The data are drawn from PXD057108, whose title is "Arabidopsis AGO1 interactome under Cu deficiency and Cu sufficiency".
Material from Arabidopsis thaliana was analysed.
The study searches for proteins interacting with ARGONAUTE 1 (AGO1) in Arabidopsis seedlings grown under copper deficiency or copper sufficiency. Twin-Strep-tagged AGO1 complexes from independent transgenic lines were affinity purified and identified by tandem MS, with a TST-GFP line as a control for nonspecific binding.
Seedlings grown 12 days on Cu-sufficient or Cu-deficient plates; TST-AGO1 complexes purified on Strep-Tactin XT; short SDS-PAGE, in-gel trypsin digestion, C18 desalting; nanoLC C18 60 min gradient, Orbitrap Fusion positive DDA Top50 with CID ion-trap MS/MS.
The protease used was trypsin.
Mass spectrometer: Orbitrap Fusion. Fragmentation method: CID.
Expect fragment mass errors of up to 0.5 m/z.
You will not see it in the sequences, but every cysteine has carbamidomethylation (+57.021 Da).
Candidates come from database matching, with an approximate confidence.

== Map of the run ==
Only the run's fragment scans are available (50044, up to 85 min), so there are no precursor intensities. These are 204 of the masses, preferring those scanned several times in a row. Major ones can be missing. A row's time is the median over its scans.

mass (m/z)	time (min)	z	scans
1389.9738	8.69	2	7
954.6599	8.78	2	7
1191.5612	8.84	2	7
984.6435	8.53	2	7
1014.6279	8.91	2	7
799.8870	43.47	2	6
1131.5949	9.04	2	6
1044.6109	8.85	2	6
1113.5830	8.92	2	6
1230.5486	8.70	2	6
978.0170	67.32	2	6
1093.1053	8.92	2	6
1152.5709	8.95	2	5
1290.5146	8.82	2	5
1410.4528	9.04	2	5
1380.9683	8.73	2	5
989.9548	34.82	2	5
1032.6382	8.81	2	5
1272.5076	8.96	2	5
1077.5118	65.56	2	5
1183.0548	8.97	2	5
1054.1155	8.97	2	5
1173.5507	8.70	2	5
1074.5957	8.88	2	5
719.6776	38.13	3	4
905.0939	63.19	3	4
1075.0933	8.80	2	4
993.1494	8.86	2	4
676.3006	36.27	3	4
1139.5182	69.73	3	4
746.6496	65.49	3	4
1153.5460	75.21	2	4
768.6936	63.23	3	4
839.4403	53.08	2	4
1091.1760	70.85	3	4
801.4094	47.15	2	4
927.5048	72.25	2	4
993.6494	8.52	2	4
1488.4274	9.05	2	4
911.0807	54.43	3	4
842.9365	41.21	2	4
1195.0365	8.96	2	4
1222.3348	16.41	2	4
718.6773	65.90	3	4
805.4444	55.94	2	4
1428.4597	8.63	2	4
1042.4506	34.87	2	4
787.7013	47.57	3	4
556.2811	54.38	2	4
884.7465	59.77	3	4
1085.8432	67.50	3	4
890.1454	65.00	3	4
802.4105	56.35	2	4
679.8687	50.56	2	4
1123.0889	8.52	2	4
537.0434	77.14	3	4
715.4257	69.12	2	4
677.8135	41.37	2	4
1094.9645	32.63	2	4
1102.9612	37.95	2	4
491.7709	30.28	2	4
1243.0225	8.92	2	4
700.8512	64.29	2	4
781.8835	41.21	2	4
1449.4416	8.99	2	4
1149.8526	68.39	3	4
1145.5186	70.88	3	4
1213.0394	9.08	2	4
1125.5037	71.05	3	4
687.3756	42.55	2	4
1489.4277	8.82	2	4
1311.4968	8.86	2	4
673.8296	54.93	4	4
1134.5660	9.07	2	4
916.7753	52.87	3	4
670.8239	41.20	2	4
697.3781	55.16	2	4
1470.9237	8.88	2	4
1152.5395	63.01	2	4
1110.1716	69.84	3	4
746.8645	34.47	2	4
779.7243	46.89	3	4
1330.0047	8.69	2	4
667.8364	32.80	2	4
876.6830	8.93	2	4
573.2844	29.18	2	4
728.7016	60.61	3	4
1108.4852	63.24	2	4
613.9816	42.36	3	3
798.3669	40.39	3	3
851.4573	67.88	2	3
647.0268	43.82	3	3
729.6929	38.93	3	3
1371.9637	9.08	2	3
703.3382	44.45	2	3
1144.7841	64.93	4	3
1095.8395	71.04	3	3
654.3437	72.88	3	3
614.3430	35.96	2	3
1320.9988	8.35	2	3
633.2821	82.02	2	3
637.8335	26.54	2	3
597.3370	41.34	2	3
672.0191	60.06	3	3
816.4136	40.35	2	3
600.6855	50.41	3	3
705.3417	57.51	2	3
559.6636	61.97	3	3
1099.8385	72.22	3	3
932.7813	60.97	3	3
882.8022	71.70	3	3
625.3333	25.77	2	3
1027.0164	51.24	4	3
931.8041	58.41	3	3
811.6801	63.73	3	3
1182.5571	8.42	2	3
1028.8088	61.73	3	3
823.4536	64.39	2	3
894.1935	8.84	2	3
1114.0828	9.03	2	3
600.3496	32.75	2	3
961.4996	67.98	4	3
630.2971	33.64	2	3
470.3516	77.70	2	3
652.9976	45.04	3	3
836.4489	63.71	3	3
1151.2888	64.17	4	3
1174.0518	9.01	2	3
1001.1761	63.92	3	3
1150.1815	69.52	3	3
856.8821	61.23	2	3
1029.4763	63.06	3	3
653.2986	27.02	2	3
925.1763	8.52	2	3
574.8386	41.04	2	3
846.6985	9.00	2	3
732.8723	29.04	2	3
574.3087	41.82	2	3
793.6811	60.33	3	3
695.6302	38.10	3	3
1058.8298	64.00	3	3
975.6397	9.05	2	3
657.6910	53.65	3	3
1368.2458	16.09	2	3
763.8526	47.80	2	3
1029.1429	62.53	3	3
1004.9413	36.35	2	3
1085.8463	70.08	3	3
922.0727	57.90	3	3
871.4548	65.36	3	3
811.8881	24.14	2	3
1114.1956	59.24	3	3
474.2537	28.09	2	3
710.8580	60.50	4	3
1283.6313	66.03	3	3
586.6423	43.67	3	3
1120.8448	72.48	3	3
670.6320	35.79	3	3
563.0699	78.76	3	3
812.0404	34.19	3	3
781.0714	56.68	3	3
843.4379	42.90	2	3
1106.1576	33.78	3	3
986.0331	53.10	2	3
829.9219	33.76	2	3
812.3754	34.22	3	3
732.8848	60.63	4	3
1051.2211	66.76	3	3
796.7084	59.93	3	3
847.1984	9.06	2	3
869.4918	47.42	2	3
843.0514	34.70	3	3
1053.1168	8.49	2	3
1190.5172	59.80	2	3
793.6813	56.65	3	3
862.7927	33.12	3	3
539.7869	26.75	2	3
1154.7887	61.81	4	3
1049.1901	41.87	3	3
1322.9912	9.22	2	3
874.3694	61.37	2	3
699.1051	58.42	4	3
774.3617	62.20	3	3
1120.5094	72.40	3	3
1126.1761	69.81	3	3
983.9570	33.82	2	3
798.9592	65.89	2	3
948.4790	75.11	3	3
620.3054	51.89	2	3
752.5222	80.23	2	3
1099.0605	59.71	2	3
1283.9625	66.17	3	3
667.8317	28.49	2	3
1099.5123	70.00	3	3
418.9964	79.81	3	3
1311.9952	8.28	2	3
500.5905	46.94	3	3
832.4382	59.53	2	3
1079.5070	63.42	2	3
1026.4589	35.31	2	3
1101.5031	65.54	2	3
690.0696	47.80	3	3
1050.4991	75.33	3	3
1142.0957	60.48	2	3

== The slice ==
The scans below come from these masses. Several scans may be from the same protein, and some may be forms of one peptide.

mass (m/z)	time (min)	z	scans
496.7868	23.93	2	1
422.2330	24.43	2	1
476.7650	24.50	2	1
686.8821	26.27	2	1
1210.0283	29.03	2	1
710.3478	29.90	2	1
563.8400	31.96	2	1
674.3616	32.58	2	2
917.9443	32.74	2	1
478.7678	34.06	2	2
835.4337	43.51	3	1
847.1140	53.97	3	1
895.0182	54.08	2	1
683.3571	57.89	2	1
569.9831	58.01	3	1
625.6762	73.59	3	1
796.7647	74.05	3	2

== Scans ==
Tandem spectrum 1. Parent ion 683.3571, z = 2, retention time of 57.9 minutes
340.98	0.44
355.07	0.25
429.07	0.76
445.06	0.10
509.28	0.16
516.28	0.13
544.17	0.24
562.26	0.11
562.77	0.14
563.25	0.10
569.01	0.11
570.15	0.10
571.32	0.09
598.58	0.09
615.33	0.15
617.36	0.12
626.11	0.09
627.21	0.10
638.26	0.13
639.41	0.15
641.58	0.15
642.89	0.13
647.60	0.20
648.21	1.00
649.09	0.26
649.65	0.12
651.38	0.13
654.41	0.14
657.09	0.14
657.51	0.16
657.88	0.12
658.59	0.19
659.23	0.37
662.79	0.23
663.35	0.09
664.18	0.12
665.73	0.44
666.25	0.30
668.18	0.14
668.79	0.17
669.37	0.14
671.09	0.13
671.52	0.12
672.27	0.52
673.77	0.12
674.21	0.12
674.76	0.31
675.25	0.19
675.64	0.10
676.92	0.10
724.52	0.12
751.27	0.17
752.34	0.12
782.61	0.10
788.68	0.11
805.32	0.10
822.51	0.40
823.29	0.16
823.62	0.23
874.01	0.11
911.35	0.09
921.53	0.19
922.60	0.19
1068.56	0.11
First choice: APEFVALESGAFK [0.99]
From: Single-stranded DNA-binding protein WHY3, chloroplastic (WHY3, Q66GR6)
Peak annotations:
b4 445.06
y5 509.28
a5 516.28
b5 544.17
b6 615.33
y6 638.26
y12 2+ 648.21
prec-H2O 2+ 674.76
y7 751.27
y8 822.51
y9 921.53
y10 1068.56

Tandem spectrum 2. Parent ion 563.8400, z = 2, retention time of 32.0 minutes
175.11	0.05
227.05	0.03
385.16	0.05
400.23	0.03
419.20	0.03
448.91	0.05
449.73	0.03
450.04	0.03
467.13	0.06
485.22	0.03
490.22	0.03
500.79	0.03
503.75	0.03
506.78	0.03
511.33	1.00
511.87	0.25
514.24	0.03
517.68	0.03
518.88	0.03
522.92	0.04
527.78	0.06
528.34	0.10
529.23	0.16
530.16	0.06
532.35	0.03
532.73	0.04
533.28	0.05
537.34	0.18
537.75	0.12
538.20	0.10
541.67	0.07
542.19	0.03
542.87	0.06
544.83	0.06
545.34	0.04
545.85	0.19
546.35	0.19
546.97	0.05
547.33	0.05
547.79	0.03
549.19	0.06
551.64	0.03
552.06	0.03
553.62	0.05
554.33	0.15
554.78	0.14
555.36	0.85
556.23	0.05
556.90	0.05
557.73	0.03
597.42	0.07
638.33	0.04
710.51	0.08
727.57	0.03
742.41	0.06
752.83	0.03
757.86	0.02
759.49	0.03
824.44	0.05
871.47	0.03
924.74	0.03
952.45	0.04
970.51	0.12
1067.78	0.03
First choice: RVEVILNQR [0.99]
From: FAD/NAD(P)-binding domain-containing protein (At3g44190, A0A654FCJ9)
Peak annotations:
y1 175.11
b3 385.16
y3-NH3 400.23
b4-NH3 467.13
prec-H2O 2+ 554.78
b5 597.42
b6 710.51
y6 742.41
b7 824.44
y7 871.47
y8 970.51

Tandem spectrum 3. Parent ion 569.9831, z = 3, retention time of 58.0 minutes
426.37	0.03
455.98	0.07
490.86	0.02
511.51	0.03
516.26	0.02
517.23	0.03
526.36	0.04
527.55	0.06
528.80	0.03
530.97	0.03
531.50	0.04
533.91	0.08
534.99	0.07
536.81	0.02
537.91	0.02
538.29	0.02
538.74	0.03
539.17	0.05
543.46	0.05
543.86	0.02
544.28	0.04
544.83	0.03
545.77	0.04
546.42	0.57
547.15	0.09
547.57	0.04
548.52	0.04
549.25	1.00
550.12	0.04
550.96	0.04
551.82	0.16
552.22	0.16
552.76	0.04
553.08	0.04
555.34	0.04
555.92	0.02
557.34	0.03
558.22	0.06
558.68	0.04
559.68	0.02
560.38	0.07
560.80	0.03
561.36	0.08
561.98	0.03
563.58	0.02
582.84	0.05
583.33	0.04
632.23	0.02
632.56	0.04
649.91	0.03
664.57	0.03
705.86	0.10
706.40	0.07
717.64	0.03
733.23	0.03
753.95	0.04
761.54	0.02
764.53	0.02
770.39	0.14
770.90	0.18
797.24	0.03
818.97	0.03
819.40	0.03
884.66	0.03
First choice: APEFVALESGAFKLTK [0.90]
From: Single-stranded DNA-binding protein WHY3, chloroplastic (WHY3, Q66GR6)
Peak annotations:
y15 3+ 546.42
y10 2+ 547.15
y13 2+ 705.86
y7 764.53
y14 2+ 770.90

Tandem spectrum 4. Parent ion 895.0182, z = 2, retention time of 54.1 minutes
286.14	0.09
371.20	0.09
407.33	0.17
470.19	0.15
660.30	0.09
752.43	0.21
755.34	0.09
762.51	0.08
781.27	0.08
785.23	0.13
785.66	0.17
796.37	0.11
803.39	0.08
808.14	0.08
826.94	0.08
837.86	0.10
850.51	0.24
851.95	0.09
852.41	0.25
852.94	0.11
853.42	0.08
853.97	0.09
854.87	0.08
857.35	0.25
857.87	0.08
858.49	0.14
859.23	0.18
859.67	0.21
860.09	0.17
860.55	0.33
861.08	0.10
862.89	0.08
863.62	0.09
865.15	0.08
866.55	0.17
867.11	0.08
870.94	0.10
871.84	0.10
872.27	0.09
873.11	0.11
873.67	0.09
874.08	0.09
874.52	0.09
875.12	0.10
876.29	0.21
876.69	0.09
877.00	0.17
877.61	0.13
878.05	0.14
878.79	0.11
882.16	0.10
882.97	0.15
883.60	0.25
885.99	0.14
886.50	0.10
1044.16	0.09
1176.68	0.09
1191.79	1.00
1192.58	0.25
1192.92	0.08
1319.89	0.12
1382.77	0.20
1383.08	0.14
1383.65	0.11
First choice: VADLAKPLKELGFPYK [0.90]
From: Universal stress protein PHOS32 (PHOS32, Q8VYN9)
Peak annotations:
b3 286.14
a4 371.20
y3 407.33
b5 470.19
prec-H2O 2+ 885.99
y10 1191.79
y11 1319.89
b13 1382.77

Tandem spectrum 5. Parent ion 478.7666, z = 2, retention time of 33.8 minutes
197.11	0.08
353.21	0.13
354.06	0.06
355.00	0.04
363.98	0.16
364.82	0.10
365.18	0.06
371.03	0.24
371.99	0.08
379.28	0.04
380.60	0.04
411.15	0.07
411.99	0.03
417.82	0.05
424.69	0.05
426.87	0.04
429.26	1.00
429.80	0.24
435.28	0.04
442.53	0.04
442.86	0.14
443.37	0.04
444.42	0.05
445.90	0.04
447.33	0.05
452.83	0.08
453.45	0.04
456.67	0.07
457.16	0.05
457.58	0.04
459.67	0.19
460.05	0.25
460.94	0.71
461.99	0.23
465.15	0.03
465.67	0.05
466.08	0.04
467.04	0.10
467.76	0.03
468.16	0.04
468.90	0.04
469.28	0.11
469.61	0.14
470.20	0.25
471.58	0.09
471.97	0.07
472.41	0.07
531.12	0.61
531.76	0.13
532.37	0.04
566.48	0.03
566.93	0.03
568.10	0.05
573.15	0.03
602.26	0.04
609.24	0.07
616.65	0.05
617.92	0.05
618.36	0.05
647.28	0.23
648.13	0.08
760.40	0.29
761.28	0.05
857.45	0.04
First choice: no confident match

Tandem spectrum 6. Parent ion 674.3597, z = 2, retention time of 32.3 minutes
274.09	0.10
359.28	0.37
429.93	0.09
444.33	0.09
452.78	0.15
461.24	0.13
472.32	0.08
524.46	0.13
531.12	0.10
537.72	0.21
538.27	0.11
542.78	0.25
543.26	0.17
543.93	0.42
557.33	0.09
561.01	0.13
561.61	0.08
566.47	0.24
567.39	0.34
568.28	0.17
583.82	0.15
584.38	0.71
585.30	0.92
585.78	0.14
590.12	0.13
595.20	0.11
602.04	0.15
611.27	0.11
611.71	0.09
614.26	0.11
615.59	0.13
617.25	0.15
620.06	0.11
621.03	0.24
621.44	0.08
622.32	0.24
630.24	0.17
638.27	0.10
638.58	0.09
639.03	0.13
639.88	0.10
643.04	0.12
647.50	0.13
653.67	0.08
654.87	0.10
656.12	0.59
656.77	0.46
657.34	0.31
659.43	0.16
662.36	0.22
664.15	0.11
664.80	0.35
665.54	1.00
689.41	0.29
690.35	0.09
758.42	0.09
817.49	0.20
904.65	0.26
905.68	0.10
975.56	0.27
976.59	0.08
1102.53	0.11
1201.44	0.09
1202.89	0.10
First choice: SADVASKVESQVK [0.99]
From: Aspartate aminotransferase, cytoplasmic isozyme 1 (ASP2, P46645)
Peak annotations:
b3 274.09
y8 2+ 452.78
y4 461.24
b7 659.43
prec-H2O 2+ 665.54
y6 689.41
y6 isotope 690.35
b8 758.42
y7 817.49
y8 904.65
y8 isotope 905.68
y9 975.56
y9 isotope 976.59
b11 1102.53

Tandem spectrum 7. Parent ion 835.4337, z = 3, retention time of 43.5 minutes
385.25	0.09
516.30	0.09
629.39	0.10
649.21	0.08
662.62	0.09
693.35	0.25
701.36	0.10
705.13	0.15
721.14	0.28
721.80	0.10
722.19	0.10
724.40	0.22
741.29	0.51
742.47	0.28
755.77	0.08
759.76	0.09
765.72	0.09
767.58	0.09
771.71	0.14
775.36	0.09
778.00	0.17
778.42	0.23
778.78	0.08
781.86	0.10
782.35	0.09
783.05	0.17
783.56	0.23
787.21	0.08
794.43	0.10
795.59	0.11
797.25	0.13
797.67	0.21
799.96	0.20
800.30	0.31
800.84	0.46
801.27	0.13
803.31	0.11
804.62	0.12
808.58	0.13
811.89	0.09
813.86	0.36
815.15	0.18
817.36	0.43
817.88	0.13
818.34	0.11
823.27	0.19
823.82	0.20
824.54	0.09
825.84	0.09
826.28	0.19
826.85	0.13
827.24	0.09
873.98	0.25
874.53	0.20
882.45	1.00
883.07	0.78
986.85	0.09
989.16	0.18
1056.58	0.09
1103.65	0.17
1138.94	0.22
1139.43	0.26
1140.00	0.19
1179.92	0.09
First choice: QVEQQQPPGLNGQNQQTLLQQK [0.60]
From: Auxin response factor 7 (ARF7, P93022), if the peptide is right
Peak annotations:
y3-H2O 385.25
y4 516.30
y5 629.39
b6 741.29
b6 isotope 742.47
b15 2+ 823.82
y16 2+ 882.45
y20 2+ 1139.43

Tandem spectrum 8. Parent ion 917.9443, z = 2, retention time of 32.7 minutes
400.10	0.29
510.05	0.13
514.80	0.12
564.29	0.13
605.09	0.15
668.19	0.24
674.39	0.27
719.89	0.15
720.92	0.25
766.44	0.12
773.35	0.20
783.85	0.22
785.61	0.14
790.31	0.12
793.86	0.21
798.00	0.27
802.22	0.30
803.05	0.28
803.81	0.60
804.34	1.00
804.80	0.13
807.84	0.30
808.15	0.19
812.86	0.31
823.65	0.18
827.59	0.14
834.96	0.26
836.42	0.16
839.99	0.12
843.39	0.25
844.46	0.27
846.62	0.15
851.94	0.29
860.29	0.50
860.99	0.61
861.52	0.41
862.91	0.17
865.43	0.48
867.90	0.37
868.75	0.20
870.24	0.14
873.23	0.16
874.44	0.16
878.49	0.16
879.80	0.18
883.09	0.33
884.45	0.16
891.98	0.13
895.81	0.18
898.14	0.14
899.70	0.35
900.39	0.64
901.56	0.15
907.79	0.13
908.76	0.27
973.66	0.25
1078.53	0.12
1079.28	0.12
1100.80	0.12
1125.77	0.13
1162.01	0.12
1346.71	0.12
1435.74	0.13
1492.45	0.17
First choice: LTKFENEEAVCNPQR [0.99]
From: Sorting nexin 2A (SNX2A, Q8L5Z7)
Peak annotations:
y3 400.10
y5 674.39
y6 773.35
y7 844.46
y8 or b8-H2O 973.66
b12 1435.74

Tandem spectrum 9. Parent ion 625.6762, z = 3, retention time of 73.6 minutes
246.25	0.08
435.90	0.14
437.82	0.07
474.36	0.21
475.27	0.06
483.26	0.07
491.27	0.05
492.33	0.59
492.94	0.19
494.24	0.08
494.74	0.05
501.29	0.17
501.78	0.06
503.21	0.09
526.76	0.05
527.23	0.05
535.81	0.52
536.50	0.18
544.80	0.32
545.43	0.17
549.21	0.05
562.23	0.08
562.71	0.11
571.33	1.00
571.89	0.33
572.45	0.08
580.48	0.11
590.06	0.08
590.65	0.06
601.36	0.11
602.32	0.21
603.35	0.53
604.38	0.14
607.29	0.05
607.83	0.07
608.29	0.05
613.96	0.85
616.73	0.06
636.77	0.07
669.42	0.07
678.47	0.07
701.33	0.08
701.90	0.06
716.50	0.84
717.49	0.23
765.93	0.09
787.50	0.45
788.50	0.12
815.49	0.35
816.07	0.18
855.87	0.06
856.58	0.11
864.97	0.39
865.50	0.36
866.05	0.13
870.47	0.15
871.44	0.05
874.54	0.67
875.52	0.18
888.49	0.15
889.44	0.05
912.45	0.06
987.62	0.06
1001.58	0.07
First choice: QLDYVPATISALEEVVK [0.99]
From: Glycolate oxidase 1 (GLO1, Q9LRR9) (or a close relative)
Peak annotations:
y2 246.25
b8-H2O 2+ 435.90
y8 2+ 437.82
y4 474.36
y4 isotope 475.27
b9-H2O 2+ or a4 492.33
y9 2+ 494.24
b9 2+ 501.29
b4-NH3 503.21
b10 2+ or y10 2+ 544.80
b11 2+ or y11 2+ 580.48
b5-H2O 601.36
b5-NH3 602.32
y5 603.35
y5 isotope 604.38
y13-H2O 2+ 669.42
y13 2+ 678.47
b13 2+ 701.33
y6 716.50
y6 isotope 717.49
b14 2+ 765.93
y7 787.50
y7 isotope 788.50
b15 2+ 815.49
b16 2+ 864.97
b8-H2O 870.47
y8 874.54
y8 isotope 875.52
b8 888.49
b8 isotope 889.44
y9 987.62
b9 1001.58

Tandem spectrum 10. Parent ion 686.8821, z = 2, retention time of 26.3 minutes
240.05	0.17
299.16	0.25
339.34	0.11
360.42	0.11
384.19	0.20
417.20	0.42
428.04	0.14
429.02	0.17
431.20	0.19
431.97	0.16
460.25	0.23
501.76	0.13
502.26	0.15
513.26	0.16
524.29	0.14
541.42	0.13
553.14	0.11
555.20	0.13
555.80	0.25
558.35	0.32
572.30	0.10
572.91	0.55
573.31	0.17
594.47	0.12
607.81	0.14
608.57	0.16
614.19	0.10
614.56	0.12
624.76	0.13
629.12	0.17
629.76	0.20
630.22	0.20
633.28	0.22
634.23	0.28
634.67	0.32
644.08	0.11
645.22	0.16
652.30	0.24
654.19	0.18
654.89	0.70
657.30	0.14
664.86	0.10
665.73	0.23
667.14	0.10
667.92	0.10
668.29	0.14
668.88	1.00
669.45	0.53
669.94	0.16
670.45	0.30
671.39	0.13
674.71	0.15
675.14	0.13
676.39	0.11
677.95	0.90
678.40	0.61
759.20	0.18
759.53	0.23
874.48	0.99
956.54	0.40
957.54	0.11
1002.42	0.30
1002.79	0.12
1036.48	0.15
First choice: GTVLKDNLDGKGR [0.99]
From: FAD/NAD(P)-binding domain-containing protein (At3g44190, A0A654FCJ9)
Peak annotations:
b3-H2O 240.05
y3 360.42
y4 417.20
y9 2+ 501.76
y10 2+ 558.35
b6 614.56
y6 645.22
prec-H2O 2+ 677.95
y7 759.53
y8 874.48
b9 956.54
b9 isotope 957.54
y9 1002.42

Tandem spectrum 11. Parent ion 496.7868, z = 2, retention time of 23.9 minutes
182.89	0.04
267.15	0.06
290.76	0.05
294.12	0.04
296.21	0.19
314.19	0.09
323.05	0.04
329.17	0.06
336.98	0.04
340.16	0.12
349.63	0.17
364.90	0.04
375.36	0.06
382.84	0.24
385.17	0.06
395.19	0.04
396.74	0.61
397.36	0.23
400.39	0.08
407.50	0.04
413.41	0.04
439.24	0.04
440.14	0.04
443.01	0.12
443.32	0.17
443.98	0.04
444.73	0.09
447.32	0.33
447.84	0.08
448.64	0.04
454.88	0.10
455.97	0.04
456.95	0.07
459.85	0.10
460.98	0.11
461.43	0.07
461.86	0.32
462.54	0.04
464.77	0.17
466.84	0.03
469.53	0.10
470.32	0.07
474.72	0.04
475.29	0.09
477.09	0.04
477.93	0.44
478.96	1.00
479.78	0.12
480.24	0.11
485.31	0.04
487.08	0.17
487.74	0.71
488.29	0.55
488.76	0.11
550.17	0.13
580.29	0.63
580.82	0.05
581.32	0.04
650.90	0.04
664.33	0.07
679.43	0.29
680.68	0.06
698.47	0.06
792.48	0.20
First choice: VTIVHNGPR [0.99]
From: FAD/NAD(P)-binding domain-containing protein (At3g44190, A0A654FCJ9)
Peak annotations:
b3-H2O 296.21
b3 314.19
y3 329.17
y6 2+ 340.16
b4-H2O 395.19
y7 2+ 396.74
b4 413.41
y4 443.32
y8 2+ 447.32
prec-H2O 2+ 487.74
b5 550.17
y5 580.29
b6 664.33
y6 679.43
y7 792.48

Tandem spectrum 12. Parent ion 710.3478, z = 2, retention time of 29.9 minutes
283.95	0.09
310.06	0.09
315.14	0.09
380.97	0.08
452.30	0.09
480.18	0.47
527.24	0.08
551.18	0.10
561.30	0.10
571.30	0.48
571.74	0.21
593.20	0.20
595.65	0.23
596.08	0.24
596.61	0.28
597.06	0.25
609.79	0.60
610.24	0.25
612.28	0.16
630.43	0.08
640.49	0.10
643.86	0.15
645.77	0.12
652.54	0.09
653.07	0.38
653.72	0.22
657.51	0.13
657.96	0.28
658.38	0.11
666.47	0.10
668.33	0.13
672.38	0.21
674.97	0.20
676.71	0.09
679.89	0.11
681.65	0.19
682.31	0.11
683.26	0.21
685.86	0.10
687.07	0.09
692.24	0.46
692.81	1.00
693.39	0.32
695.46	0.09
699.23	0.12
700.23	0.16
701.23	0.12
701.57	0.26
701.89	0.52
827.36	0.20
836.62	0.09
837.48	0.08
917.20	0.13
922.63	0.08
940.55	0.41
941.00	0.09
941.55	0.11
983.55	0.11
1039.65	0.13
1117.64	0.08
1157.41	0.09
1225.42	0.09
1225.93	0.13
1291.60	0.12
First choice: GHDAVIQSYTGSGK [0.99]
From: DEAD-box ATP-dependent RNA helicase 47, mitochondrial (RH47, Q8W4E1)
Peak annotations:
b3 310.06
a5 452.30
b5 480.18
b6 593.20
y6 612.28
y7-NH3 or y13 2+ 682.31
y7 699.23
prec-H2O 2+ 701.57
y8 827.36
y9 940.55
y10 1039.65

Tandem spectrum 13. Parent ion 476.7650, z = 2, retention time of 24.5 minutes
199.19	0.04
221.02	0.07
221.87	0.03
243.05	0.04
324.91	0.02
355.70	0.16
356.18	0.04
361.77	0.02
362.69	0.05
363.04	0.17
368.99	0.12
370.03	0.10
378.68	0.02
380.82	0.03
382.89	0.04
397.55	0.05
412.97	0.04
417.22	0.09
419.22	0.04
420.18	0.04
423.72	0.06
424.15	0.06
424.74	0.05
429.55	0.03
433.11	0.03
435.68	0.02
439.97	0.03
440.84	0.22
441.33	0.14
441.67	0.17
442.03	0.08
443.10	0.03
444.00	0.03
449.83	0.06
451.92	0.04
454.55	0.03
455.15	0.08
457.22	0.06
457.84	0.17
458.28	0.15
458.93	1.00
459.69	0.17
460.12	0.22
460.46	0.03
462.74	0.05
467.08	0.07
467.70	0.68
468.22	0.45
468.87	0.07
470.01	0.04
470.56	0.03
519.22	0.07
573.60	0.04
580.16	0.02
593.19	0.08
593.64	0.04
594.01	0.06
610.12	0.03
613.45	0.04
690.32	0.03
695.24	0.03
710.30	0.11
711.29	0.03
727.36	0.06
First choice: QNPPVGGGVK [0.50]
From: Auxin response factor 7 (ARF7, P93022), if the peptide is right
Peak annotations:
b2 243.05
y8 2+ 355.70
y5 417.22
b4-H2O 419.22
b4-NH3 420.18
prec-H2O 2+ 467.70
b5-NH3 519.22
b6 593.19
b8-NH3 690.32
y8 710.30
y8 isotope 711.29

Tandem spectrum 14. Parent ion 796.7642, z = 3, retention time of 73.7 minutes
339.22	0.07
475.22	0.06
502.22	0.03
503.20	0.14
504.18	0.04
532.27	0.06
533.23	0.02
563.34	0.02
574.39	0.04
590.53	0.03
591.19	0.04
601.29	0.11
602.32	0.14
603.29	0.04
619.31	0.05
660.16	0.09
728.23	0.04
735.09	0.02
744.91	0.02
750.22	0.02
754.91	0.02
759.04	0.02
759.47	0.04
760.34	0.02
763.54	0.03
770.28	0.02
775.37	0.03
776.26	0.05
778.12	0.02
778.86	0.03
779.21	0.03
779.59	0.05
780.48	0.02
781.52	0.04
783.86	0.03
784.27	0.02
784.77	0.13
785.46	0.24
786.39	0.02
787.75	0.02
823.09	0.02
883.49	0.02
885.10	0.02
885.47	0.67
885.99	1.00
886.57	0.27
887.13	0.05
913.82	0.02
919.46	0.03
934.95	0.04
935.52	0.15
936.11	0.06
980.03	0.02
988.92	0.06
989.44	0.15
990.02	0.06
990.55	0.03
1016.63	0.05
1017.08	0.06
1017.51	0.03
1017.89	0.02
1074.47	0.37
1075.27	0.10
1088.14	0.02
First choice: QLDYVPATISALEEVVKATQGR [0.90]
From: Glycolate oxidase 1 (GLO1, Q9LRR9) (or a close relative)
Peak annotations:
b4-H2O 502.22
b4-NH3 503.20
b4-NH3 isotope 504.18
y5 532.27
y5 isotope 533.23
b5-H2O 601.29
b5-NH3 602.32
b5-NH3 isotope 603.29
b5 619.31
y6 660.16
y7 759.47
y7 isotope 760.34
y17 2+ 885.99
y18 2+ 935.52
y19 2+ 1016.63
y20 2+ 1074.47

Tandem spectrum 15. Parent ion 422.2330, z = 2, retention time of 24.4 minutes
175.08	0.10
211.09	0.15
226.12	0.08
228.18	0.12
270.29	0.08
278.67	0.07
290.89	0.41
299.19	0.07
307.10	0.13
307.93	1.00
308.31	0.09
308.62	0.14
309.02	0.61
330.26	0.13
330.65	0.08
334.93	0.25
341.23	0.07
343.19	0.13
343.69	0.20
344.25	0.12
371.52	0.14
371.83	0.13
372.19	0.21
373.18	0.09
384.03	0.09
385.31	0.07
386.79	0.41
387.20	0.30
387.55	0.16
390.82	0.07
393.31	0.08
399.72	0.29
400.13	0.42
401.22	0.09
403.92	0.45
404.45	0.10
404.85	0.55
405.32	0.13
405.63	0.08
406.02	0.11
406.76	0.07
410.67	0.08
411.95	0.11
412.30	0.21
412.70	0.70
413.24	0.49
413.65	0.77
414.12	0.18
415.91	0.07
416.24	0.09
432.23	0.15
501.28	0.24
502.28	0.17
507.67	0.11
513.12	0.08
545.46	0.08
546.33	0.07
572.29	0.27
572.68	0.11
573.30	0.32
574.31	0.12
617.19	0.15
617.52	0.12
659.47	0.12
First choice: [+42.0106]-DLEIVGR [0.55]
From: SURP motif domain-containing protein (Q9FLQ1), if the peptide is right
Peak annotations:
y1 175.08
a3 372.19
b3 400.13
b3 isotope 401.22
prec-H2O 2+ 413.24
b4 513.12
y5 573.30
y5 isotope 574.31

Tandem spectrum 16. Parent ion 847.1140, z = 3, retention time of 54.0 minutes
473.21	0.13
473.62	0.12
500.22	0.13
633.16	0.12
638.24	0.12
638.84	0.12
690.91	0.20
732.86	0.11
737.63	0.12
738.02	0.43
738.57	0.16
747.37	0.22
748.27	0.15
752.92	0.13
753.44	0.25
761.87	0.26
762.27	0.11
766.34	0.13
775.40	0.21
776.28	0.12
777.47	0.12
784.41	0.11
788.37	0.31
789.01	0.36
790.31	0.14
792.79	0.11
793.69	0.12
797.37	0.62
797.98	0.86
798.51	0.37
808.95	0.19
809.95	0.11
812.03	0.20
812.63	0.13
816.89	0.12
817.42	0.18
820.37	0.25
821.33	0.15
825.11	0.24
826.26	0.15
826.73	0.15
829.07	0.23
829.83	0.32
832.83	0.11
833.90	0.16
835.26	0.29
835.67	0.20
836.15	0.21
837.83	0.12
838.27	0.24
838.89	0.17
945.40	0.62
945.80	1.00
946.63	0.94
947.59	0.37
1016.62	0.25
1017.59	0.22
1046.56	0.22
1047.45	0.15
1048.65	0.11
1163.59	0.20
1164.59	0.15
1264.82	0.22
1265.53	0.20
First choice: TLLDIPLWEIADLEQPSGTGDKK [0.30]
From: hypothetical protein (AT9943_LOCUS6284, A0A7G2E586), if the peptide is right
Peak annotations:
b12 2+ 690.91
y20 3+ 738.02
b13 2+ 747.37
b7 766.34
b14 2+ 812.03
y10 1046.56
y10 isotope 1047.45

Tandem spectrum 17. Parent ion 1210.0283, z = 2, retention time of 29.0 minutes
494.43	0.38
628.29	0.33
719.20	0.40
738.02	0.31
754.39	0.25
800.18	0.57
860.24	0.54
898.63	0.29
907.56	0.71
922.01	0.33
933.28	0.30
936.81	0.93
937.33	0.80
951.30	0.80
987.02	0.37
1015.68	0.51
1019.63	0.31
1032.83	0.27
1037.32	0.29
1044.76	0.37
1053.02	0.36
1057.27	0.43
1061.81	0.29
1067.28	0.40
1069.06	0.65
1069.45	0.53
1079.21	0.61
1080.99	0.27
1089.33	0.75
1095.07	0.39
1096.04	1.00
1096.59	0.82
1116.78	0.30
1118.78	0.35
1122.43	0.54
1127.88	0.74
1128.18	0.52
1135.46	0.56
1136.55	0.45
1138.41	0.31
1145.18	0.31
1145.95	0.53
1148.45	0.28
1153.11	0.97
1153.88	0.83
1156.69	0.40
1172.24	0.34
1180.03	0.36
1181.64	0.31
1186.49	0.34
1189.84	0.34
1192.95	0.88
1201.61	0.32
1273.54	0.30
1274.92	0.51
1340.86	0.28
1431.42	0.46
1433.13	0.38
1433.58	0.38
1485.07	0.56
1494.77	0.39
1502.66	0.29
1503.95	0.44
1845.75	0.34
First choice: SGGDDDGDVVAASASAHHEHIKDE [0.90]
From: Universal stress protein PHOS32 (PHOS32, Q8VYN9)
Peak annotations:
b8 719.20
b9-H2O 800.18
y7 907.56
y11 1273.54
y13 1431.42
y14 1502.66

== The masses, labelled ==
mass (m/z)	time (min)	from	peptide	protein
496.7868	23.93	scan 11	VTIVHNGPR	FAD/NAD(P)-binding domain-containing protein (A0A654FCJ9)
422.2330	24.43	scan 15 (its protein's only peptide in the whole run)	[+42.0106]-DLEIVGR (uncertain)	SURP motif domain-containing protein (Q9FLQ1), if the peptide is right (rests on one peptide)
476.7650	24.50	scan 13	QNPPVGGGVK (uncertain)	ARF7, if the peptide is right
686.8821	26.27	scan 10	GTVLKDNLDGKGR	FAD/NAD(P)-binding domain-containing protein (A0A654FCJ9)
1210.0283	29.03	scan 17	SGGDDDGDVVAASASAHHEHIKDE	PHOS32
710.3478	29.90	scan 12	GHDAVIQSYTGSGK	RH47
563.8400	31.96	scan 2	RVEVILNQR	FAD/NAD(P)-binding domain-containing protein (A0A654FCJ9)
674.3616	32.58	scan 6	SADVASKVESQVK	ASP2
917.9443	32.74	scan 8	LTKFENEEAVCNPQR	SNX2A
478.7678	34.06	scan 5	unknown	-
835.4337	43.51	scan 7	QVEQQQPPGLNGQNQQTLLQQK (uncertain)	ARF7, if the peptide is right
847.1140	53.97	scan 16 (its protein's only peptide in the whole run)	TLLDIPLWEIADLEQPSGTGDKK (only a guess)	hypothetical protein (A0A7G2E586), if the peptide is right (rests on one peptide)
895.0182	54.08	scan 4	VADLAKPLKELGFPYK	PHOS32
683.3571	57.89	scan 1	APEFVALESGAFK	WHY3
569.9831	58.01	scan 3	APEFVALESGAFKLTK	WHY3
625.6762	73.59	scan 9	QLDYVPATISALEEVVK	GLO1 (or a close relative)
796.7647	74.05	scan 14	QLDYVPATISALEEVVKATQGR	GLO1 (or a close relative)

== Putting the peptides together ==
- Scans 1 and 3: 2 peptides of Single-stranded DNA-binding protein WHY3, chloroplastic (WHY3, Q66GR6). These scans cover residues 104-119 of its 268 residues.
- Scans 2, 10 and 11: 3 peptides of FAD/NAD(P)-binding domain-containing protein (At3g44190, A0A654FCJ9). These scans cover residues 162-170, 191-199 and 240-252 of its 367 residues.
- Scans 4 and 17: 2 peptides of Universal stress protein PHOS32 (PHOS32, Q8VYN9). These scans cover residues 125-140 and 219-242 of its 242 residues.
- Scans 9 and 14: 2 peptides of Glycolate oxidase 1 (GLO1, Q9LRR9). These scans cover residues 258-279 of its 367 residues. Each could also come from a close relative.